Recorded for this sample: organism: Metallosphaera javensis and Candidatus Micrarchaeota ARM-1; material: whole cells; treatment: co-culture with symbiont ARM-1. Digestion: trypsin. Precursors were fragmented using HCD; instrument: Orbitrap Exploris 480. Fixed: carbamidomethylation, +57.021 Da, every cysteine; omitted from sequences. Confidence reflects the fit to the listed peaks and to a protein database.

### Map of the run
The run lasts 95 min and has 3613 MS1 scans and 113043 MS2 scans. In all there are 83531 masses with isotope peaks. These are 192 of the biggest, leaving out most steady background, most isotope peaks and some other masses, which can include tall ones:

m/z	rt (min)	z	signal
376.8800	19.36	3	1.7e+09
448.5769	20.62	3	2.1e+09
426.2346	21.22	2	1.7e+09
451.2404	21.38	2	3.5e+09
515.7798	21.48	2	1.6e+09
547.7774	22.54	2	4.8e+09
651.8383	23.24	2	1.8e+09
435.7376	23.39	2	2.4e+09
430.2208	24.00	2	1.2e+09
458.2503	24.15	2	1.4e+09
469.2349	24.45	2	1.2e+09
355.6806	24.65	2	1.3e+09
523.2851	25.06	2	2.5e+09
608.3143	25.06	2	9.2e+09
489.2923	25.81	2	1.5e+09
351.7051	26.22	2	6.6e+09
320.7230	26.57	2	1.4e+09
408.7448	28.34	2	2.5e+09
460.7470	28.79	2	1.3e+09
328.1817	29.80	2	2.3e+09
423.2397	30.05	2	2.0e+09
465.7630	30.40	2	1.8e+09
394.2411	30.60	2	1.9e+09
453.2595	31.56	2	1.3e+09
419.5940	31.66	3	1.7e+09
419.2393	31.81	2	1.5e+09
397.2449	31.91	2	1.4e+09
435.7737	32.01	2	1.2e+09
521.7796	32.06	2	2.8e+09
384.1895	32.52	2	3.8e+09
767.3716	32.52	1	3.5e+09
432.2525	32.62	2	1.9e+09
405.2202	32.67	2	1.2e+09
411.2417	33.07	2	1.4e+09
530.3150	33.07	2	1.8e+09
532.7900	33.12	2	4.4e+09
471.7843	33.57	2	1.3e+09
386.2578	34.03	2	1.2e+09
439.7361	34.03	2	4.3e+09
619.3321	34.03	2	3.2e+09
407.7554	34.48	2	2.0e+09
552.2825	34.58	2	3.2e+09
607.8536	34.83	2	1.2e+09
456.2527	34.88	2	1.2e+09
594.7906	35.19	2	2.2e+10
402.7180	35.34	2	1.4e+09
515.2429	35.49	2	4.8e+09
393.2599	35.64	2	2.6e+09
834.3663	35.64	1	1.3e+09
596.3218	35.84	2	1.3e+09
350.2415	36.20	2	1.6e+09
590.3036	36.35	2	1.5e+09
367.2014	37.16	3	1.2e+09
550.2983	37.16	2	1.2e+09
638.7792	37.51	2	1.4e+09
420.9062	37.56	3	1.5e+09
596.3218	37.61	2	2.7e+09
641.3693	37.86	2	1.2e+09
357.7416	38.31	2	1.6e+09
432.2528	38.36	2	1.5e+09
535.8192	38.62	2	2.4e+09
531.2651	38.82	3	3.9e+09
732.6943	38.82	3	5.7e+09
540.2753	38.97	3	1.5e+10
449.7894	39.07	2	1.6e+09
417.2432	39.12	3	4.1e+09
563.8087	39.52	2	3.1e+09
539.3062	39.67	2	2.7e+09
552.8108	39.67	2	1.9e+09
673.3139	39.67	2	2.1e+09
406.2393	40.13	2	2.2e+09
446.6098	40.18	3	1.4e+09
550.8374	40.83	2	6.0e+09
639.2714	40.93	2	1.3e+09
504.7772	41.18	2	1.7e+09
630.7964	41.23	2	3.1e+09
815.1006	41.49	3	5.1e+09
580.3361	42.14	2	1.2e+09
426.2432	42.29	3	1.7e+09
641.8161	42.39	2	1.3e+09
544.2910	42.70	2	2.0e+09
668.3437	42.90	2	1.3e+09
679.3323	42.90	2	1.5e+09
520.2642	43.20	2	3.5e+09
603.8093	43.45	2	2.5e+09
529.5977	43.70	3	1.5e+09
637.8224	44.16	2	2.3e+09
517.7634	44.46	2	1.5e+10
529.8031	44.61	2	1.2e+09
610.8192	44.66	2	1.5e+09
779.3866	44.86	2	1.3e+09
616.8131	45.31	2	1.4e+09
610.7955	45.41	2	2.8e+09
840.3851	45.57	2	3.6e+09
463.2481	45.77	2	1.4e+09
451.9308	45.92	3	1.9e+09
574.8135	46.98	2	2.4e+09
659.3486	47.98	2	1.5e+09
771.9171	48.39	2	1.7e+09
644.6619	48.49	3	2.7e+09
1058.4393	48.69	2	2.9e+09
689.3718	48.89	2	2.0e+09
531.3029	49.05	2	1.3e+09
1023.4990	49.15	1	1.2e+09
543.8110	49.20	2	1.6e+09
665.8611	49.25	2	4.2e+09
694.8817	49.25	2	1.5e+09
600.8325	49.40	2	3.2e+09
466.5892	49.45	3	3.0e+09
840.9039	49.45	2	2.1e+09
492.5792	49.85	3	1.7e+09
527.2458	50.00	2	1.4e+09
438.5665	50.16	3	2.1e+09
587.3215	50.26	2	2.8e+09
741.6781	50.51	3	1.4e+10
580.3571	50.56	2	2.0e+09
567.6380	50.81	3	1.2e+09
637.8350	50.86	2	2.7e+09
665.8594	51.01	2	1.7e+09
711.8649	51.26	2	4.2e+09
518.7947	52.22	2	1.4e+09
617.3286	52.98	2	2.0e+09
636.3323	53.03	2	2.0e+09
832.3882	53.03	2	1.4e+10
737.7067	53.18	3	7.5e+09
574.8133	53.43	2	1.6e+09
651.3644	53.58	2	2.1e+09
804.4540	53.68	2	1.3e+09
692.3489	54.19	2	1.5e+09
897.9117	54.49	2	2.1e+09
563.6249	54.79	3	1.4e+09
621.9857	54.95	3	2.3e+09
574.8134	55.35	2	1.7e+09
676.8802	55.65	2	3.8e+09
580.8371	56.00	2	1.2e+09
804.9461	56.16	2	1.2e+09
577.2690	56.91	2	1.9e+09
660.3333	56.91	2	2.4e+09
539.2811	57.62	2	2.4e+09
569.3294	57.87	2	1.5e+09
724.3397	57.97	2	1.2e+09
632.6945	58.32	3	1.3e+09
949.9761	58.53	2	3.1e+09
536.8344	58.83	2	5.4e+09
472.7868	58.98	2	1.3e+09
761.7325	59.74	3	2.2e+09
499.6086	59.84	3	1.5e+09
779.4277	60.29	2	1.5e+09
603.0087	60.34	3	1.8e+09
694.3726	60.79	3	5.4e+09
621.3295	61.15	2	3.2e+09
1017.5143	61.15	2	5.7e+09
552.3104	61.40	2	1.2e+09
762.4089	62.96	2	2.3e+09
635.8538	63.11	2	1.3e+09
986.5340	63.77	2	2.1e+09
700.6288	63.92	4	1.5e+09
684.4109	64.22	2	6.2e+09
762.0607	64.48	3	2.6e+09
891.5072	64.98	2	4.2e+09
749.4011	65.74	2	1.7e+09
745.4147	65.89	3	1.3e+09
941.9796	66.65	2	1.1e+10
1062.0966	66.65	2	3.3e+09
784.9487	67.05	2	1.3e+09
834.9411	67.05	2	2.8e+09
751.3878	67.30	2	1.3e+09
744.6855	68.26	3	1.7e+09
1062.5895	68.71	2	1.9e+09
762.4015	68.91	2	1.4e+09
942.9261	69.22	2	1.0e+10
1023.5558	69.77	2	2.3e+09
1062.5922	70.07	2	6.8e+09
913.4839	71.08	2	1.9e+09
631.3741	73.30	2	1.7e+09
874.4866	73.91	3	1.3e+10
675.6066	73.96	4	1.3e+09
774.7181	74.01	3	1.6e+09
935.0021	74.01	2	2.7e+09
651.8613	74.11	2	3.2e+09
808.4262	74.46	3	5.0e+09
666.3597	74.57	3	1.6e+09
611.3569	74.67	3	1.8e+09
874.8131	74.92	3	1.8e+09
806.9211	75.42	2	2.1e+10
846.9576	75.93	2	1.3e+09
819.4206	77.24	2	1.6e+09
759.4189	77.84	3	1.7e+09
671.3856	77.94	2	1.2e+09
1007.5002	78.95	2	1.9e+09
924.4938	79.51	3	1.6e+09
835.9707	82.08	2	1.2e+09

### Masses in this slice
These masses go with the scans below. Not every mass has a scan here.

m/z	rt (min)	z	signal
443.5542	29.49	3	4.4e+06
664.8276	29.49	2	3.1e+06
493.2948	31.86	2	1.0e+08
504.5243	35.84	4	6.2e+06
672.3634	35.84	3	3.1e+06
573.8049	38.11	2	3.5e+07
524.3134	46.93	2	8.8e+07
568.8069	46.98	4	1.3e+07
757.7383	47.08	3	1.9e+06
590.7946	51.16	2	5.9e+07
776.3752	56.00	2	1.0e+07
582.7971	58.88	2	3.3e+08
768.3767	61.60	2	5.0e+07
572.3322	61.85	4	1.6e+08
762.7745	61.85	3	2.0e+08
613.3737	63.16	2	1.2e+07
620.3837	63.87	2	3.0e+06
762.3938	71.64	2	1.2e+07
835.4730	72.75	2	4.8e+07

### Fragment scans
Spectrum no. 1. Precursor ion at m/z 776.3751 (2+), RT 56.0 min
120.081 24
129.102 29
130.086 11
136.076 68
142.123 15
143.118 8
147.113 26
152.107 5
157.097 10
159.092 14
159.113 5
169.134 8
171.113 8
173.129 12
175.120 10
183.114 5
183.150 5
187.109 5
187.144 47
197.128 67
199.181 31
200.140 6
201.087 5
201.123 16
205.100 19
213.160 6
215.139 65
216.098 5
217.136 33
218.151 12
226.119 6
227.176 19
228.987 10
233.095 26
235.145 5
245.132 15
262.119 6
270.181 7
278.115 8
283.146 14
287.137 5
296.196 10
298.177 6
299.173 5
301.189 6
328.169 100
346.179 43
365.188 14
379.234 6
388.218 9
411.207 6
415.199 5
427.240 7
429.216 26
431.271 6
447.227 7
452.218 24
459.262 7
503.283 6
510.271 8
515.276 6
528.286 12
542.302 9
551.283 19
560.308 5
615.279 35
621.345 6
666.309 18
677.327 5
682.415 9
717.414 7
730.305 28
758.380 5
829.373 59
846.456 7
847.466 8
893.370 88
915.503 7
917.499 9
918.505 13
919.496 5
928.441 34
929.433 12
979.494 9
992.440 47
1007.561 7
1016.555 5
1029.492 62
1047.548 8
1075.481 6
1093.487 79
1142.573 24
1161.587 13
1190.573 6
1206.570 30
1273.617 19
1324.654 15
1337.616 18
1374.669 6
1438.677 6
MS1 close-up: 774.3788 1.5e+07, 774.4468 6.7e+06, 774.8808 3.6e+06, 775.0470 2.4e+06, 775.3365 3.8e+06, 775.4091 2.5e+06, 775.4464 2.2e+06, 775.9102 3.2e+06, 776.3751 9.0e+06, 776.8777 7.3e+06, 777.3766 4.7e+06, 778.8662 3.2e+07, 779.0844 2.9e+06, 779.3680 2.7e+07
Labelled peaks: y1-H2O at 129.102; y1-NH3 at 130.086; Imm-Y at 136.076; y1 at 147.113; a2 at 187.144; b2-H2O at 197.128; y2-H2O at 200.140; y2-NH3 at 201.123; int TM-CO at 205.100; b2 at 215.139; int ML-CO at 217.136; y2 at 218.151; int TM at 233.095; int ML at 245.132; y3-CH4SO at 301.189; b3-H2O at 328.169; b3 at 346.179; y3 at 365.188; y4-CH4SO at 388.218; a4 at 431.271; int TMLT at 447.227; y4 at 452.218; b4 at 459.262; b5-H2O at 542.302; y5-CH4SO at 551.283; b5 at 560.308; y5 at 615.279; y6-CH4SO at 666.309; y6 at 730.305; y7-CH4SO at 829.373; y7 at 893.370; y8-CH4SO at 928.441; y8 at 992.440; y9-CH4SO at 1029.492; y9-H2O at 1075.481; y9 at 1093.487; y10-CH4SO at 1142.573; y10 at 1206.570; y11-CH4SO at 1273.617; y11 at 1337.616; y12-CH4SO at 1374.669; y12 at 1438.677
Peptide call: ITMLTVYDYSM(ox)AK 99%

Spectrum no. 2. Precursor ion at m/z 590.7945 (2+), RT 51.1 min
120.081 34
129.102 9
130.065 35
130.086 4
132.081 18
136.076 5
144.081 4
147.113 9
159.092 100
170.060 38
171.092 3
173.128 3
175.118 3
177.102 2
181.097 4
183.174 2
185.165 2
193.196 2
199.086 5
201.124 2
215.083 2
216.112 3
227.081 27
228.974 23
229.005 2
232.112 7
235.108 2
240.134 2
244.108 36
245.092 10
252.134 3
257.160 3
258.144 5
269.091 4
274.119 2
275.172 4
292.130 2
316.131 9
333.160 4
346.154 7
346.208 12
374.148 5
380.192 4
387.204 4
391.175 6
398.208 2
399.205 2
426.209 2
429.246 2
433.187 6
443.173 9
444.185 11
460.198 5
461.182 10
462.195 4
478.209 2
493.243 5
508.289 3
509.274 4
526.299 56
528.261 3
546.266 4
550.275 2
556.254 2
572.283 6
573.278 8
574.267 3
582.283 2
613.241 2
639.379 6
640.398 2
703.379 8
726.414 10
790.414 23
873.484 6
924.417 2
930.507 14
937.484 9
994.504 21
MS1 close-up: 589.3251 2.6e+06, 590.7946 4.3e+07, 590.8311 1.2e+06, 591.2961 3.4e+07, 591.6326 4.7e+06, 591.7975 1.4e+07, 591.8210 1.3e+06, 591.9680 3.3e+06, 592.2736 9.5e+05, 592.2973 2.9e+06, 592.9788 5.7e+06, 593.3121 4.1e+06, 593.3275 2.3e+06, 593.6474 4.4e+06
Labelled peaks: Imm-F at 120.081; y1-H2O at 129.102; y1-NH3 at 130.086; y1 at 147.113; Imm-W at 159.092; int SI-CO at 173.128; int SI at 201.124; a2 at 216.112; int FS at 235.108; b2 at 244.108; y2-H2O at 257.160; y2-NH3 at 258.144; int GFS-H2O at 274.119; y2 at 275.172; int GFS at 292.130; int PM(ox)A at 316.131; y3 at 346.208; b3 at 391.175; y4-CH4SO at 429.246; b4-H2O at 460.198; b4 at 478.209; y4 at 493.243; y5-CH4SO at 526.299; b5-H2O at 573.278; parent-NH3++ at 582.283; y6-CH4SO at 639.379; y6 at 703.379; y7-CH4SO at 726.414; y7 at 790.414; y8-CH4SO at 873.484; y9-CH4SO at 930.507; y8 at 937.484; y9 at 994.504
Peptide call: WGFSIPM(ox)AQK 50%; or WGFSLPM(ox)AQK 50%
Mass alone cannot separate the I and L versions.

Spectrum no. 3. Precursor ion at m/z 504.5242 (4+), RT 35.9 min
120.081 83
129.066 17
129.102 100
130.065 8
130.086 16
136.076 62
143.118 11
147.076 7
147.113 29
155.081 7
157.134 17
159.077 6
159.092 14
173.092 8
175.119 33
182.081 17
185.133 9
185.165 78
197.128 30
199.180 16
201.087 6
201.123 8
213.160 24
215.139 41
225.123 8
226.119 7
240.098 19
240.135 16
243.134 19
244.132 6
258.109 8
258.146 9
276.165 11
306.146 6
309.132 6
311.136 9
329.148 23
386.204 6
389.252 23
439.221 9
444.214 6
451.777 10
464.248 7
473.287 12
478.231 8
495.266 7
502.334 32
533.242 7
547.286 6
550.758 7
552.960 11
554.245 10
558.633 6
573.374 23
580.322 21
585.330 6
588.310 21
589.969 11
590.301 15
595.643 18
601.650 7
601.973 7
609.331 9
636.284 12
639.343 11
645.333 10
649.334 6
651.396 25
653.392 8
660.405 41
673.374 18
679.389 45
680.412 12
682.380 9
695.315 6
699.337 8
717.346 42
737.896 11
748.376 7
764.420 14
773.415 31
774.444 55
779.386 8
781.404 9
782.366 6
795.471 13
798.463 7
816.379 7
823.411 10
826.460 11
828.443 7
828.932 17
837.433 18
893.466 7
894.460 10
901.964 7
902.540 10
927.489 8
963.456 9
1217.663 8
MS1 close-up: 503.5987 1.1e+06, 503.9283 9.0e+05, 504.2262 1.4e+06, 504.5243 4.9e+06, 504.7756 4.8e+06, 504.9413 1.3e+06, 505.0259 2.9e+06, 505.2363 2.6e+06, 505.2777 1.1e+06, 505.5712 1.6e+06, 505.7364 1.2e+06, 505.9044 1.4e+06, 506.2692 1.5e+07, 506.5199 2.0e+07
Labelled peaks: y1 at 175.119; a2 at 185.165; b2 at 213.160; y2 at 276.165; int EQA-H2O at 311.136; int EQA at 329.148; int NSAL at 386.204; y3 at 389.252; y8++ at 451.777; y4 at 502.334; y15+++ at 558.633; y5 at 573.374; y16+++ at 601.650; y11++ at 609.331; y17+++ at 639.343; y6 at 660.405; y12++ at 673.374; y13++ at 737.896; b14-H2O++ at 748.376; y14-H2O++ at 764.420; y14++ at 773.415; y7 at 774.444; b7-NH3 at 781.404; y15-H2O++ at 828.443; y15-NH3++ at 828.932; y15++ at 837.433; y16-NH3++ at 893.466; y16++ at 901.964; y8 at 902.540; y11 at 1217.663
Peptide call: VLEQAEKDAEKNSALLTR 99%

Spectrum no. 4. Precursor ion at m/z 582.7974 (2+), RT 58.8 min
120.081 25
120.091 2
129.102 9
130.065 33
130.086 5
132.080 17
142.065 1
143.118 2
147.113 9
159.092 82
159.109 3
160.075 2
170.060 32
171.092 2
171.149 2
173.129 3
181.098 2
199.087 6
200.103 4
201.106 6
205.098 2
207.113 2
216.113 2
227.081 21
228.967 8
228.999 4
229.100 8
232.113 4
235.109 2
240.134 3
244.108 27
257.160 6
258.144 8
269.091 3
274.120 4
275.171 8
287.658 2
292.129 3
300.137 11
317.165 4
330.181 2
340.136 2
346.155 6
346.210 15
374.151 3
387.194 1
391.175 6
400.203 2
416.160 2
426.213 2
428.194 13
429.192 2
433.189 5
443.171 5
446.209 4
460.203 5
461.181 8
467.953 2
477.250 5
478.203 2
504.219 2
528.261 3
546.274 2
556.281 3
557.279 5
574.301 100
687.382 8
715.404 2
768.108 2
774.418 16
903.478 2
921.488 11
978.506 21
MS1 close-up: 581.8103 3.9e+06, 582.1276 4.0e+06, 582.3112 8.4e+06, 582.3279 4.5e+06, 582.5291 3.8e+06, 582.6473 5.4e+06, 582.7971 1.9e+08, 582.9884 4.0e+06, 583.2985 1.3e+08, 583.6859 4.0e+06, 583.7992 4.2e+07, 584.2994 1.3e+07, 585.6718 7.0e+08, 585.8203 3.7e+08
Labelled peaks: Imm-F at 120.081; y1-H2O at 129.102; y1-NH3 at 130.086; y1 at 147.113; Imm-W at 159.092; int AQ at 200.103; int PM-CO at 201.106; int GF at 205.098; int FS-CO at 207.113; a2 at 216.113; int PM at 229.100; int FS at 235.109; b2 at 244.108; y2-H2O at 257.160; y2-NH3 at 258.144; int GFS-H2O at 274.120; y2 at 275.171; y5++ at 287.658; int GFS at 292.129; int PMA at 300.137; y3 at 346.210; b3 at 391.175; int PMAQ at 428.194; b4-H2O at 460.203; y4 at 477.250; b4 at 478.203; y5-NH3 at 557.279; y5 at 574.301; y6 at 687.382; y7 at 774.418; y8-H2O at 903.478; y8 at 921.488; y9 at 978.506
Peptide call: WGFSIPMAQK 50%; or WGFSLPMAQK 50%
Mass alone cannot separate the I and L versions.

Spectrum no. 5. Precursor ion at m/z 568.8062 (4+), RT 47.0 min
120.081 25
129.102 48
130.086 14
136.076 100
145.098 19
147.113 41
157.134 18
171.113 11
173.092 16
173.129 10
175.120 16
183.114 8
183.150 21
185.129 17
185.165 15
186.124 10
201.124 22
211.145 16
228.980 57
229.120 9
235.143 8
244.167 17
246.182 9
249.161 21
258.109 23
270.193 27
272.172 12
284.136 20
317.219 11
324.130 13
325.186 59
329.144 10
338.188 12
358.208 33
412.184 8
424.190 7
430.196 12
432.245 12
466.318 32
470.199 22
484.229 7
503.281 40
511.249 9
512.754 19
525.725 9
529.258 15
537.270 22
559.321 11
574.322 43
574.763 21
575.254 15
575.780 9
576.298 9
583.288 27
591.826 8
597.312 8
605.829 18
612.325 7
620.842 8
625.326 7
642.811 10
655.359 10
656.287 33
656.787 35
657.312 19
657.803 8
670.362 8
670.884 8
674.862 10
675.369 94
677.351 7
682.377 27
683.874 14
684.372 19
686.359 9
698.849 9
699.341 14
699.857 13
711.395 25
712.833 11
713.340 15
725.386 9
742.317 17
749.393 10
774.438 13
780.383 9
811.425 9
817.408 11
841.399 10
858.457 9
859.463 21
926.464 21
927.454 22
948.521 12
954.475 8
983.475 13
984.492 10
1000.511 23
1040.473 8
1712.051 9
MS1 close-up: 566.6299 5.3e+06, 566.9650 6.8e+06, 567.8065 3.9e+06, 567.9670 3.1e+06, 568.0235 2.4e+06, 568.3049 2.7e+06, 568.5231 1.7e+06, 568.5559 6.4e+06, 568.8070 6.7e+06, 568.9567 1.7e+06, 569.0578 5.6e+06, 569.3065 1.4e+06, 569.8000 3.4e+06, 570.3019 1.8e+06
Labelled peaks: y1-H2O at 129.102; y1-NH3 at 130.086; y1 at 147.113; b3-H2O++ at 175.120; y2 at 246.182; int AAD at 258.109; b2 at 270.193; y3 at 317.219; int AADA at 329.144; y7++ at 338.188; int EDGK at 430.196; y4 at 432.245; b4 at 466.318; y5 at 503.281; y6 at 574.322; b11-NH3++ at 597.312; b11++ at 605.829; b12++ at 655.359; b13-H2O++ at 674.862; y7 at 675.369; b13++ at 683.874; b13++ 13C at 684.372; b14++ at 749.393; y8 at 774.438; b7 at 811.425; b8 at 926.464; b9 at 983.475
Peptide call: RLPVTDEDGKVVGMVTAADAVK picked at isotope +1 99%

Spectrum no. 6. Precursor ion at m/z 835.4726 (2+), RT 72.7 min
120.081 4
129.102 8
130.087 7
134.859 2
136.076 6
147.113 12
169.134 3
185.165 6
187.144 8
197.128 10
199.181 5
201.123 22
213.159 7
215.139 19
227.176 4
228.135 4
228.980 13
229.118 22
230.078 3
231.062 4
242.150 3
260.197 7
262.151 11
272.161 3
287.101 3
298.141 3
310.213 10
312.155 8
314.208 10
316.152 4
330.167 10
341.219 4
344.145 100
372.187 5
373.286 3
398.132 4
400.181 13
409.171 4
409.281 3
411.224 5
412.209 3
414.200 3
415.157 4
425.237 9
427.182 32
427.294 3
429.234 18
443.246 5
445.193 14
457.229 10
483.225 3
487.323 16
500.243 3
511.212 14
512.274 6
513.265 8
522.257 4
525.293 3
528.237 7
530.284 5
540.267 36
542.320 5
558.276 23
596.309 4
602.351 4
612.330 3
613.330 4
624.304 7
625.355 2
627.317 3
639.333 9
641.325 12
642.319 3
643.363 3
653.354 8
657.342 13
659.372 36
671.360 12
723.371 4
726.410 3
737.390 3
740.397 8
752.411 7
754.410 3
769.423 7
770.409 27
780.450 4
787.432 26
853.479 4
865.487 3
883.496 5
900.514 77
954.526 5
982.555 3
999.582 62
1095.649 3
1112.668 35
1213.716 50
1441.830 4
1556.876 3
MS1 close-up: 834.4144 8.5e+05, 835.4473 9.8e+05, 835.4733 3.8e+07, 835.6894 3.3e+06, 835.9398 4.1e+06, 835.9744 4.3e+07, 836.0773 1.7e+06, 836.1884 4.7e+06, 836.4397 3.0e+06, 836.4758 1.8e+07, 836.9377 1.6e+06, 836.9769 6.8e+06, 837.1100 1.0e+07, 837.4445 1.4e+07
Labelled peaks: y1-H2O at 129.102; y1-NH3 at 130.087; y1 at 147.113; int LV-CO at 185.165; int IT-CO at 187.144; int IT-H2O at 197.128; int LI-CO at 199.181; a2 at 201.123; int LV at 213.159; int IT at 215.139; int LI at 227.176; int NL at 228.135; b2 at 229.118; int DN at 230.078; int DD at 231.062; int IQ at 242.150; y2 at 260.197; int GDN at 287.101; int DIT-H2O at 312.155; int TLV at 314.208; a3 at 316.152; int DIT at 330.167; int VIQ at 341.219; b3 at 344.145; int GDNL at 400.181; int IQGD at 414.200; int QGDN at 415.157; int ITLV at 427.294; a4 at 429.234; int DDIT at 445.193; b4 at 457.229; y4 at 487.323; a5 at 530.284; b5-H2O at 540.267; b5 at 558.276; y5 at 602.351; a6 at 643.363; b6-H2O at 653.354; y6 at 659.372; b6 at 671.360; y7-H2O at 769.423; y7-NH3 at 770.409; y7 at 787.432; y8-NH3 at 883.496; y8 at 900.514; y9-NH3 at 982.555; y9 at 999.582; y10-NH3 at 1095.649; y10 at 1112.668; y11 at 1213.716; y13 at 1441.830
Peptide call: IDDITLVIQGDNLIK 99%

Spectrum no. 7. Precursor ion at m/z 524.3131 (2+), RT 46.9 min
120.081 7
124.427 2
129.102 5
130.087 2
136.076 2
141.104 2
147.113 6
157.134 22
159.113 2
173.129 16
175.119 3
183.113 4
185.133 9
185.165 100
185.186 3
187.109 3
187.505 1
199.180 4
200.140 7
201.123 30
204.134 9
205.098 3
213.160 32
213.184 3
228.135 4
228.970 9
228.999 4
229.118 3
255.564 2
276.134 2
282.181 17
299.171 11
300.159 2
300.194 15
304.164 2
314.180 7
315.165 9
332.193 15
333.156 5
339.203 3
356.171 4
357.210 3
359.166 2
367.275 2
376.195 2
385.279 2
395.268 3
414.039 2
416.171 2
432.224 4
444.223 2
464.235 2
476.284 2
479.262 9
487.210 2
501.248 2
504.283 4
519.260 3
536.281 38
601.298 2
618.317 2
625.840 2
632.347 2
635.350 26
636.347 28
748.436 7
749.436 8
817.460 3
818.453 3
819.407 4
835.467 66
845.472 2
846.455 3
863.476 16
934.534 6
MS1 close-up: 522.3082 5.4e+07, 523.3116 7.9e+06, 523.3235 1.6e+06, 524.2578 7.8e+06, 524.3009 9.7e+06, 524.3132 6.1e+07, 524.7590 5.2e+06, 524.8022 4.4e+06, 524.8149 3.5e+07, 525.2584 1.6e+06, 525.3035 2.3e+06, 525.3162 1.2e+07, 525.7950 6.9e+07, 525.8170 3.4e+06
Labelled peaks: Imm-F at 120.081; y1-H2O at 129.102; y1-NH3 at 130.087; y1 at 147.113; int SL-CO at 173.129; int SL-H2O at 183.113; a2 at 185.165; y2-NH3 at 187.109; int SL at 201.123; y2 at 204.134; int GF at 205.098; b2 at 213.160; int FQ at 276.134; b3-H2O at 282.181; b3 at 300.194; int VGF at 304.164; y3-H2O at 314.180; y3-NH3 at 315.165; y3 at 332.193; int GFQ at 333.156; int SLVG at 357.210; b4-H2O at 395.268; int VGFQ at 432.224; y4 at 479.262; y5-NH3 at 519.260; y5 at 536.281; y6-NH3 at 618.317; y6 at 635.350; y7 at 748.436; y8-H2O at 817.460; y8 at 835.467; y9 at 934.534
Peptide call: LVSLVGFQGK 99%

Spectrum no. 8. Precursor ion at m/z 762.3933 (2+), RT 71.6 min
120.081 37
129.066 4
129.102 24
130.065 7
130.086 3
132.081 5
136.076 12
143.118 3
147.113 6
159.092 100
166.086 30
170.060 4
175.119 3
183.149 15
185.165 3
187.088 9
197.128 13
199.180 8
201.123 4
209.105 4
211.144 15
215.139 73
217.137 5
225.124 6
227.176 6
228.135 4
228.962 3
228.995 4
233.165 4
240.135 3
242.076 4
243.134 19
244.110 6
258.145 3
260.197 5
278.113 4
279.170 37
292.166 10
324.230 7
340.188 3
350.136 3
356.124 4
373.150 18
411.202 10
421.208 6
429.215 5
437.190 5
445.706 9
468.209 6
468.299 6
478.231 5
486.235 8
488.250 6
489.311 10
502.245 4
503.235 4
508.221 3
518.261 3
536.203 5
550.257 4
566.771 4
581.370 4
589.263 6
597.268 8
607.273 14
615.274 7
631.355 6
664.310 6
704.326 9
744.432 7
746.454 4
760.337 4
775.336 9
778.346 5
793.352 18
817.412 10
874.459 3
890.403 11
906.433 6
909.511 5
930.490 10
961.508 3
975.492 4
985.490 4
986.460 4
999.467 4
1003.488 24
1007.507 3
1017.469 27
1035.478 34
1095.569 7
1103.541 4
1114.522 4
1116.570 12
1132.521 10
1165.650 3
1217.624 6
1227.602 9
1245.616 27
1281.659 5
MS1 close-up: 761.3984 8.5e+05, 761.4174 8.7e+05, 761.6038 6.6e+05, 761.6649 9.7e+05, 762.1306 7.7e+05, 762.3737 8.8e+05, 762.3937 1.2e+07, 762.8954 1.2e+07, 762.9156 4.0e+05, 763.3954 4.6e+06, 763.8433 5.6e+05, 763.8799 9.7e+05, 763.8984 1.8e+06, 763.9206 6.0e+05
Labelled peaks: Imm-F at 120.081; Imm-Y at 136.076; Imm-W at 159.092; y1 at 166.086; int PI-CO at 183.149; int II-CO at 199.180; int PI at 211.144; a2 at 215.139; b2-H2O at 225.124; int II at 227.176; int KE-H2O at 240.135; b2 at 243.134; int WG at 244.110; int KE at 258.145; y2 at 279.170; int YK at 292.166; int PII at 324.230; int EPI at 340.188; int GEY at 350.136; int WGE at 373.150; b3-H2O at 411.202; int EYK at 421.208; b3 at 429.215; int GEYK at 478.231; b4 at 486.235; y4 at 489.311; int YKEP at 518.261; b9++ at 566.771; b5-H2O at 597.268; b5 at 615.274; y6 at 746.454; b6-H2O at 760.337; b6 at 778.346; b7 at 906.433; y7 at 909.511; b8-H2O at 1017.469; b8 at 1035.478; y9 at 1095.569; b9-H2O at 1114.522; b9 at 1132.521; a10 at 1217.624; b10-H2O at 1227.602; b10 at 1245.616; y10 at 1281.659
Peptide call: EIWGEYKEPIIF 99%

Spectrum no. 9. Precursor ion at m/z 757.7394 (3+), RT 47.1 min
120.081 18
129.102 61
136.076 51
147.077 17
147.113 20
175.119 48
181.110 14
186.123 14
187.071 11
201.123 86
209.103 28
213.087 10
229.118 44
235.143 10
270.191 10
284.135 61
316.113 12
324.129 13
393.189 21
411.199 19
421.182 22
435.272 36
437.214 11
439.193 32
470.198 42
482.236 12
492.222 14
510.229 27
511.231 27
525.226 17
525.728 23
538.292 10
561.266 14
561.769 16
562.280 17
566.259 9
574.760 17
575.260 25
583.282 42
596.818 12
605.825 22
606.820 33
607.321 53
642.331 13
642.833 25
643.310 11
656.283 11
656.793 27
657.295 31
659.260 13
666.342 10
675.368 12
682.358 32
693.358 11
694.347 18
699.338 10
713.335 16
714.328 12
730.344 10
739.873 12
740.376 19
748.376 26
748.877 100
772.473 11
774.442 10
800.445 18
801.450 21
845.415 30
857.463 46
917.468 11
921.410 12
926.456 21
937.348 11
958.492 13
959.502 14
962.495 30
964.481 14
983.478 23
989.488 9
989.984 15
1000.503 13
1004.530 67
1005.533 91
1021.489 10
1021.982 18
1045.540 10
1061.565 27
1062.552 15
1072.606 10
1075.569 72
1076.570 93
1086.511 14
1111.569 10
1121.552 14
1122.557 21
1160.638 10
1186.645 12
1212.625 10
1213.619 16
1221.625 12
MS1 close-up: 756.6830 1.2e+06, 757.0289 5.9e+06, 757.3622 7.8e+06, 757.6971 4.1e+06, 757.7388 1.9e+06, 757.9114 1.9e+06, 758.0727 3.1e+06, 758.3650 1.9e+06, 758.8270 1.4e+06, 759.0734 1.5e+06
Labelled peaks: y1-H2O at 129.102; y1 at 147.113; b3-H2O++ at 175.119; b2 at 270.191; b11-H2O++ at 596.818; b11++ at 605.825; y7 at 675.368; b14-H2O++ at 740.376; y8 at 774.442; b8 at 926.456; y10 at 962.495; b9 at 983.478; y11 at 1061.565; b10 at 1111.569; y12 at 1160.638
Peptide call: RLPVTDEDGKVVGMVTAADAVK 90%

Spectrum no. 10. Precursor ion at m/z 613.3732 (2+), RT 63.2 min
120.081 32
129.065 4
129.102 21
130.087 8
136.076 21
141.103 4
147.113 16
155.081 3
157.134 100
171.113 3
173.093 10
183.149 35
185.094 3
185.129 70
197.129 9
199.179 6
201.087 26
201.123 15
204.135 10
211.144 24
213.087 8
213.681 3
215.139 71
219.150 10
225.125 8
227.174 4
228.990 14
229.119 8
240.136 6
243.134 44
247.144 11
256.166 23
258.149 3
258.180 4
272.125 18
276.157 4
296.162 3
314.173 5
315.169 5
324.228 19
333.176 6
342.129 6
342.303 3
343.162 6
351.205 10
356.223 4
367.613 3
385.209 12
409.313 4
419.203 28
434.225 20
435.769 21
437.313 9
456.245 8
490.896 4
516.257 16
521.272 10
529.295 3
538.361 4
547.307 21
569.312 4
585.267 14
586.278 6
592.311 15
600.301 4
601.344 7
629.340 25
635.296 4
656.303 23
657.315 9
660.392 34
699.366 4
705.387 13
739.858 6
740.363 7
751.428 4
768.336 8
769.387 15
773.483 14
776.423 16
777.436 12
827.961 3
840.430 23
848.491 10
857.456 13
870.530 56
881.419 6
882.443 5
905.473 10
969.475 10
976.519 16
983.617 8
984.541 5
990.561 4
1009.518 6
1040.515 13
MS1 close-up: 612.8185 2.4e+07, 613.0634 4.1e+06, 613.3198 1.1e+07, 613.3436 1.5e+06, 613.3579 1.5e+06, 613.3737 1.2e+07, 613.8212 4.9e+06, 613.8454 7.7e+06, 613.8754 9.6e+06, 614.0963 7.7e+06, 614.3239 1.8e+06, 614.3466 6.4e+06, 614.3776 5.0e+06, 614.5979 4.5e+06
Labelled peaks: y1-H2O at 129.102; y1-NH3 at 130.087; y1 at 147.113; y2 at 204.135; a2 at 215.139; b2-H2O at 225.125; b2 at 243.134; y3-H2O at 315.169; int ILP at 324.228; y3 at 333.176; b3 at 356.223; y4 at 434.225; y8++ at 435.769; int ILPI at 437.313; y5-H2O at 529.295; int PIIIT at 538.361; y5 at 547.307; y6 at 660.392; y7 at 773.483; y8 at 870.530; y9 at 983.617
Peptide call: EILPIIITEGK 99%

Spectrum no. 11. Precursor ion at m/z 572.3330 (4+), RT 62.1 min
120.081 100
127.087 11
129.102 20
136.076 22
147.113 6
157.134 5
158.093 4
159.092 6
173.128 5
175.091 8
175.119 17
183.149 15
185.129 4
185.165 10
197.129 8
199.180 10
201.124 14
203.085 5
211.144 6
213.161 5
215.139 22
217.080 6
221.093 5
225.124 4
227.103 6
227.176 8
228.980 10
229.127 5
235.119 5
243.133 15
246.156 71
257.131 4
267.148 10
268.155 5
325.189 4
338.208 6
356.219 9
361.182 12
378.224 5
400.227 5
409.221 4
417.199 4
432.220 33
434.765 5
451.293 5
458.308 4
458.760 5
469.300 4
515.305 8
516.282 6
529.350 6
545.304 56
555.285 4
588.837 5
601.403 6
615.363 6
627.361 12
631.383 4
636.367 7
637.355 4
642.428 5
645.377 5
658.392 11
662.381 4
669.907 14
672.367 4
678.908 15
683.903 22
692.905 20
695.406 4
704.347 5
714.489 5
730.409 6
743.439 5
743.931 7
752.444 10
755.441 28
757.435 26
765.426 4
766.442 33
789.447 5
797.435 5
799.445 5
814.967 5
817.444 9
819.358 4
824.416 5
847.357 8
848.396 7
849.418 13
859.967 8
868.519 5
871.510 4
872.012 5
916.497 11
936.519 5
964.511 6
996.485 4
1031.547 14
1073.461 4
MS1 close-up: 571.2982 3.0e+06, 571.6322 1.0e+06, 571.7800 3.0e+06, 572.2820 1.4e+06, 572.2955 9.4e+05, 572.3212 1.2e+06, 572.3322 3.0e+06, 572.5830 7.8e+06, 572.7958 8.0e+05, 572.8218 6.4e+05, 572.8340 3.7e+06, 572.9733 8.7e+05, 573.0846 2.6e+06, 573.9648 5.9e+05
Labelled peaks: Imm-F at 120.081; int LA-CO at 157.134; y1-NH3 at 158.093; y1 at 175.119; int PI-CO at 183.149; int LA at 185.129; int LV-CO at 185.165; int LI-CO at 199.180; int PI at 211.144; int LV at 213.161; a2 at 215.139; b2-H2O at 225.124; int LI at 227.176; y2-NH3 at 229.127; b2 at 243.133; y2 at 246.156; int PNL at 325.189; b3-H2O at 338.208; b3 at 356.219; y3 at 361.182; y7++ at 378.224; y4 at 432.220; b4-H2O at 451.293; b4 at 469.300; y5 at 545.304; b11-H2O++ at 627.361; b11++ at 636.367; y6 at 658.392; b12-H2O++ at 683.903; b12++ at 692.905; y7 at 755.441; b13-H2O++ at 757.435; b13++ at 766.442; b14++ at 814.967; y15++ at 859.967; b15++ at 871.510; b15++ 13C at 872.012
Peptide call: ELILVAQHRPNLFPILADAR 99%

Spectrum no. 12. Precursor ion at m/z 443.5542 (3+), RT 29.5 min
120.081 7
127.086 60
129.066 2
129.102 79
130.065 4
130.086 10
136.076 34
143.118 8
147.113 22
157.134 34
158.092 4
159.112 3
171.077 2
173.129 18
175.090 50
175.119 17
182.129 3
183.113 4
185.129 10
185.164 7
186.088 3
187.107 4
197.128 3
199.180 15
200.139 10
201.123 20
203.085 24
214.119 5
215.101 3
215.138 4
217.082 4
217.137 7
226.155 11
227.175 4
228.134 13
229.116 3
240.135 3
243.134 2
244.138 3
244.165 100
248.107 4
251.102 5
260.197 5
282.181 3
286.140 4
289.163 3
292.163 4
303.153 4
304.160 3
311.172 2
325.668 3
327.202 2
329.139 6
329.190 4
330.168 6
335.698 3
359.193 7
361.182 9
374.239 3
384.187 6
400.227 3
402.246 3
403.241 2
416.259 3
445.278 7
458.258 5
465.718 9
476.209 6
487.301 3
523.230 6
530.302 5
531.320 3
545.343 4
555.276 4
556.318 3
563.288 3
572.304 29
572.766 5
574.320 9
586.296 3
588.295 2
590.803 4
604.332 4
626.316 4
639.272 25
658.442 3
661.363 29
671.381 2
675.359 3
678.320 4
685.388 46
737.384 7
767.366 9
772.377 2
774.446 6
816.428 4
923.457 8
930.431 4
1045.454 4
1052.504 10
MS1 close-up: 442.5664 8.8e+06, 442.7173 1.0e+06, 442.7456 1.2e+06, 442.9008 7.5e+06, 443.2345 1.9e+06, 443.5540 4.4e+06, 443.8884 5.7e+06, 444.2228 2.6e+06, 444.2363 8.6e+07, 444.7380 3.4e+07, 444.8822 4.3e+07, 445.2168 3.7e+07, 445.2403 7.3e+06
Labelled peaks: Imm-Y at 136.076; a2 at 157.134; y1-NH3 at 158.092; y1 at 175.119; b2 at 185.129; y2 at 304.160; y3 at 361.182; y6++ at 384.187; y7++ at 465.718; y4 at 476.209; y8++ at 523.230; y9++ at 572.766; y5 at 639.272; y6 at 767.366; y7 at 930.431; y8 at 1045.454
Peptide call: ALVDYKYDGER 98%

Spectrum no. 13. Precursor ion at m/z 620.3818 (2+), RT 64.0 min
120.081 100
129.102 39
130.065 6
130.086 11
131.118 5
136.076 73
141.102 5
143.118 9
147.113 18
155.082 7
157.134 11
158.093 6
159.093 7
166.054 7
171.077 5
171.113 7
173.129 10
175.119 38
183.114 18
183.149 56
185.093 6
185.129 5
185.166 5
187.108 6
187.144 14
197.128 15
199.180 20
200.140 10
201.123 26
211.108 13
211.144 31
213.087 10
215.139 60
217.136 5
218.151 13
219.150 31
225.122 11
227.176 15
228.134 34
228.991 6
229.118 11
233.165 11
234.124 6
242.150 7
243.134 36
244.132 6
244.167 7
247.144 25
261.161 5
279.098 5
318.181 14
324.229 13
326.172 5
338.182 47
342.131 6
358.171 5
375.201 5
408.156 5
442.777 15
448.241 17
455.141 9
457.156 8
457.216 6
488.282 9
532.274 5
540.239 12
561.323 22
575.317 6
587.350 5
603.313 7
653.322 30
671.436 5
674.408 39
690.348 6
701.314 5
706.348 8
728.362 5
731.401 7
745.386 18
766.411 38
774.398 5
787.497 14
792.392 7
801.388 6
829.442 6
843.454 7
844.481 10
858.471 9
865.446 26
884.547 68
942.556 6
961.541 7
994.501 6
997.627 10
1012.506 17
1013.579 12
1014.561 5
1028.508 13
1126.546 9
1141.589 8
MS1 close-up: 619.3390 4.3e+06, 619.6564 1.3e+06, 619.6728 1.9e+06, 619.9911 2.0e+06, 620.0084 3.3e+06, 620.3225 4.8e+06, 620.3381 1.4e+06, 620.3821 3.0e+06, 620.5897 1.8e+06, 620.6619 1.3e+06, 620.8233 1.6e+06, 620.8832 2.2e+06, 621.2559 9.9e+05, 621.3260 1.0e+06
Labelled peaks: none made
Peptide call: unknown

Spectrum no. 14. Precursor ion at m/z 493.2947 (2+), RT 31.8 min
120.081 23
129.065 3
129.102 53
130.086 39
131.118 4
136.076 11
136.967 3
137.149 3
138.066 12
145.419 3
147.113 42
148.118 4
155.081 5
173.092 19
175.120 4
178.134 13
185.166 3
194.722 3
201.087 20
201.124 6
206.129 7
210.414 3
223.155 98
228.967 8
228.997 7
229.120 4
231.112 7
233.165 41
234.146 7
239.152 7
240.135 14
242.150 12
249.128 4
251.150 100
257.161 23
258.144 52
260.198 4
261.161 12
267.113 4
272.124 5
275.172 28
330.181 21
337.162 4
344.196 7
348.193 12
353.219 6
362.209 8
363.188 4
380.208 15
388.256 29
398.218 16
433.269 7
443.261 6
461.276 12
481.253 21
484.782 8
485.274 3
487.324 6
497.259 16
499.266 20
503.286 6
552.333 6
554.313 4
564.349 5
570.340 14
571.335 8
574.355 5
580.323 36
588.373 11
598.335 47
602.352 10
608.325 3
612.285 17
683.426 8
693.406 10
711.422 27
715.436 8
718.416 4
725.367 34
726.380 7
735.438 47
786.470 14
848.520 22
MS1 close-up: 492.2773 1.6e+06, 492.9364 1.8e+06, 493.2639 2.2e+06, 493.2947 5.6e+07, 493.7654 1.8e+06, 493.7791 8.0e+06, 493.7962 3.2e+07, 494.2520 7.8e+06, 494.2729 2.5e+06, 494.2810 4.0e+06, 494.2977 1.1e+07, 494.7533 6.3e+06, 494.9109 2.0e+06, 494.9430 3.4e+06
Labelled peaks: Imm-F at 120.081; y1-H2O at 129.102; y1-NH3 at 130.086; y1 at 147.113; y1 13C at 148.118; a2 at 223.155; b2 at 251.150; y3-H2O at 344.196; y3 at 362.209; b3-H2O at 380.208; b3 at 398.218; parent-NH3++ at 484.782; int IFLI at 487.324; y5-NH3 at 571.335; y5 at 588.373; y6-NH3 at 718.416; y6 at 735.438; y7 at 848.520
Peptide call: HIFLINTK 98%

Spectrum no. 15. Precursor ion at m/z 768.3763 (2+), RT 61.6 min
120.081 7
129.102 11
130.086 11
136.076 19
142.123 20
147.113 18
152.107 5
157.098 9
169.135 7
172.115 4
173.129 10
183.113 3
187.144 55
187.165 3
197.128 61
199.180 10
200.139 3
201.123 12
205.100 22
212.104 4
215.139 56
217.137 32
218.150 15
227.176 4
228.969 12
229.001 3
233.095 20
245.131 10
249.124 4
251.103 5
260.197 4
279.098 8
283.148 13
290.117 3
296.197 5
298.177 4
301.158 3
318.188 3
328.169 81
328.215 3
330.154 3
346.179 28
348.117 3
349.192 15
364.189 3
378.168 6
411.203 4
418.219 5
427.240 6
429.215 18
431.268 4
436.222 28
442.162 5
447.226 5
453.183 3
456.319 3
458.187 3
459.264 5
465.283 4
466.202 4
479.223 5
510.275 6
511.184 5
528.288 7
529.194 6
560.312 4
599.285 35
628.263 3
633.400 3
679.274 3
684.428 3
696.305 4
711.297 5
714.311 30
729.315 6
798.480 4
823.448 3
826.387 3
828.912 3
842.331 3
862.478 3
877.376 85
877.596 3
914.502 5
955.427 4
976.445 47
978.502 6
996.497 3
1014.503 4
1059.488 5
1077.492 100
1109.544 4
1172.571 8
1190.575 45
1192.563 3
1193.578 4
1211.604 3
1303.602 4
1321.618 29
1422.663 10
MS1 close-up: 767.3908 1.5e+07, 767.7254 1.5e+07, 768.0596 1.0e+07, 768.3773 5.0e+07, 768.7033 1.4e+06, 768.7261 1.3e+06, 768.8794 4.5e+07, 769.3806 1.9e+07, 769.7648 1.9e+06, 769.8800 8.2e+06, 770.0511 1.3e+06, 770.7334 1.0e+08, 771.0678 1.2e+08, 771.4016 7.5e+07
Against scan 1, the neutral mass is about 16.00 Da lighter. Recurring here: scan 1's b2, b3, b4, b5, y1 and y2. Shifted by that mass: that scan's y3 to 349.192, y4 to 436.222, y5 to 599.285, y6 to 714.311, y7 to 877.376.
Labelled peaks: y1-H2O at 129.102; y1-NH3 at 130.086; Imm-Y at 136.076; y1 at 147.113; a2 at 187.144; b2-H2O at 197.128; y2-H2O at 200.139; y2-NH3 at 201.123; int TM-CO at 205.100; b2 at 215.139; int ML-CO at 217.137; y2 at 218.150; int TM at 233.095; int ML at 245.131; int YS at 251.103; int YD at 279.098; int SMA at 290.117; a3 at 318.188; b3-H2O at 328.169; b3 at 346.179; y3 at 349.192; int TVY at 364.189; int VYD at 378.168; a4 at 431.268; y4 at 436.222; int YDY at 442.162; int TMLT at 447.226; int YSMA at 453.183; b4 at 459.264; int YDYS at 529.194; b5 at 560.312; y5 at 599.285; y6-H2O at 696.305; y6 at 714.311; y7 at 877.376; y8 at 976.445; y9-H2O at 1059.488; y9 at 1077.492; y10-H2O at 1172.571; y10 at 1190.575; y11-H2O at 1303.602; y11 at 1321.618; y12 at 1422.663
Peptide call: ITMLTVYDYSMAK 99%

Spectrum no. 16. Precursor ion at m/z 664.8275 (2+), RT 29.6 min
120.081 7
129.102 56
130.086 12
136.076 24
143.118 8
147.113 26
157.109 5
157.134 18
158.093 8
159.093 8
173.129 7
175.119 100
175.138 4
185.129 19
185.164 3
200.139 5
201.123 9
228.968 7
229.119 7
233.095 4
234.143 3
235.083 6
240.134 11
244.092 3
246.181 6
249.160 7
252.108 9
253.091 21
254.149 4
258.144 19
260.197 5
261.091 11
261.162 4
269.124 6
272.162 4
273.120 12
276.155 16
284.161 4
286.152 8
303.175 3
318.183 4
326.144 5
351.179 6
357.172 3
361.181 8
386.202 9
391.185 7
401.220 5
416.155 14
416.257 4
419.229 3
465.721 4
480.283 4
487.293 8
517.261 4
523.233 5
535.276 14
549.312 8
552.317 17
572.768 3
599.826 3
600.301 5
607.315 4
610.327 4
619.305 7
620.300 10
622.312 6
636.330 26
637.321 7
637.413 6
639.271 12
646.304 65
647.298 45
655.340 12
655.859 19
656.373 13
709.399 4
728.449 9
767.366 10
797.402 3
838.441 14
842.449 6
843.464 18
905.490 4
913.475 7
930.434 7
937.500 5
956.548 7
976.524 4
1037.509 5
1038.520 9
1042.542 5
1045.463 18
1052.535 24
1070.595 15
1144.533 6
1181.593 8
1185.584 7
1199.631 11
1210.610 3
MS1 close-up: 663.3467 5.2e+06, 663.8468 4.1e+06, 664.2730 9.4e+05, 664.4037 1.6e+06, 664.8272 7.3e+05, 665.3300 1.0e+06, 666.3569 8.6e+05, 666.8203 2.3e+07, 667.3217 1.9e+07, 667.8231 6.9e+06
Same neutral mass as scan 12, in a different charge state and at about the same time. Recurring here: scan 12's y3, y5, y6, y7, y7++, y8, y8++ and y9++.
Labelled peaks: Imm-Y at 136.076; y1-H2O at 157.109; a2 at 157.134; y1-NH3 at 158.093; y1 at 175.119; b2 at 185.129; y2-H2O at 286.152; y3 at 361.181; y7++ at 465.721; y8++ at 523.233; y9++ at 572.768; y10-H2O++ at 620.300; y5 at 639.271; y6 at 767.366; y7 at 930.434; y8 at 1045.463; y9 at 1144.533
Peptide call: ALVDYKYDGER 98%

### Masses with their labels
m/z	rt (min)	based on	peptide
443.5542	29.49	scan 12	ALVDYKYDGER
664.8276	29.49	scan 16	ALVDYKYDGER
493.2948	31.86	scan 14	HIFLINTK
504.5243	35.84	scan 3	VLEQAEKDAEKNSALLTR
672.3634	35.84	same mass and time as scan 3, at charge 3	VLEQAEKDAEKNSALLTR
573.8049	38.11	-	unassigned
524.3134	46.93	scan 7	LVSLVGFQGK
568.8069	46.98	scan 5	RLPVTDEDGKVVGMVTAADAVK picked at isotope +1
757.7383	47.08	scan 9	RLPVTDEDGKVVGMVTAADAVK
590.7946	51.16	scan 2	WGFSIPM(ox)AQK (I or L uncertain)
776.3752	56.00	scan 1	ITMLTVYDYSM(ox)AK
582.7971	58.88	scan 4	WGFSIPMAQK (I or L uncertain)
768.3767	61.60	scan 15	ITMLTVYDYSMAK
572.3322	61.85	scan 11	ELILVAQHRPNLFPILADAR
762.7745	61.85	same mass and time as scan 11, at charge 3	ELILVAQHRPNLFPILADAR
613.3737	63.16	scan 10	EILPIIITEGK
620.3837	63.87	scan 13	unassigned
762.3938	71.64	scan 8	EIWGEYKEPIIF
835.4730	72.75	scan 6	IDDITLVIQGDNLIK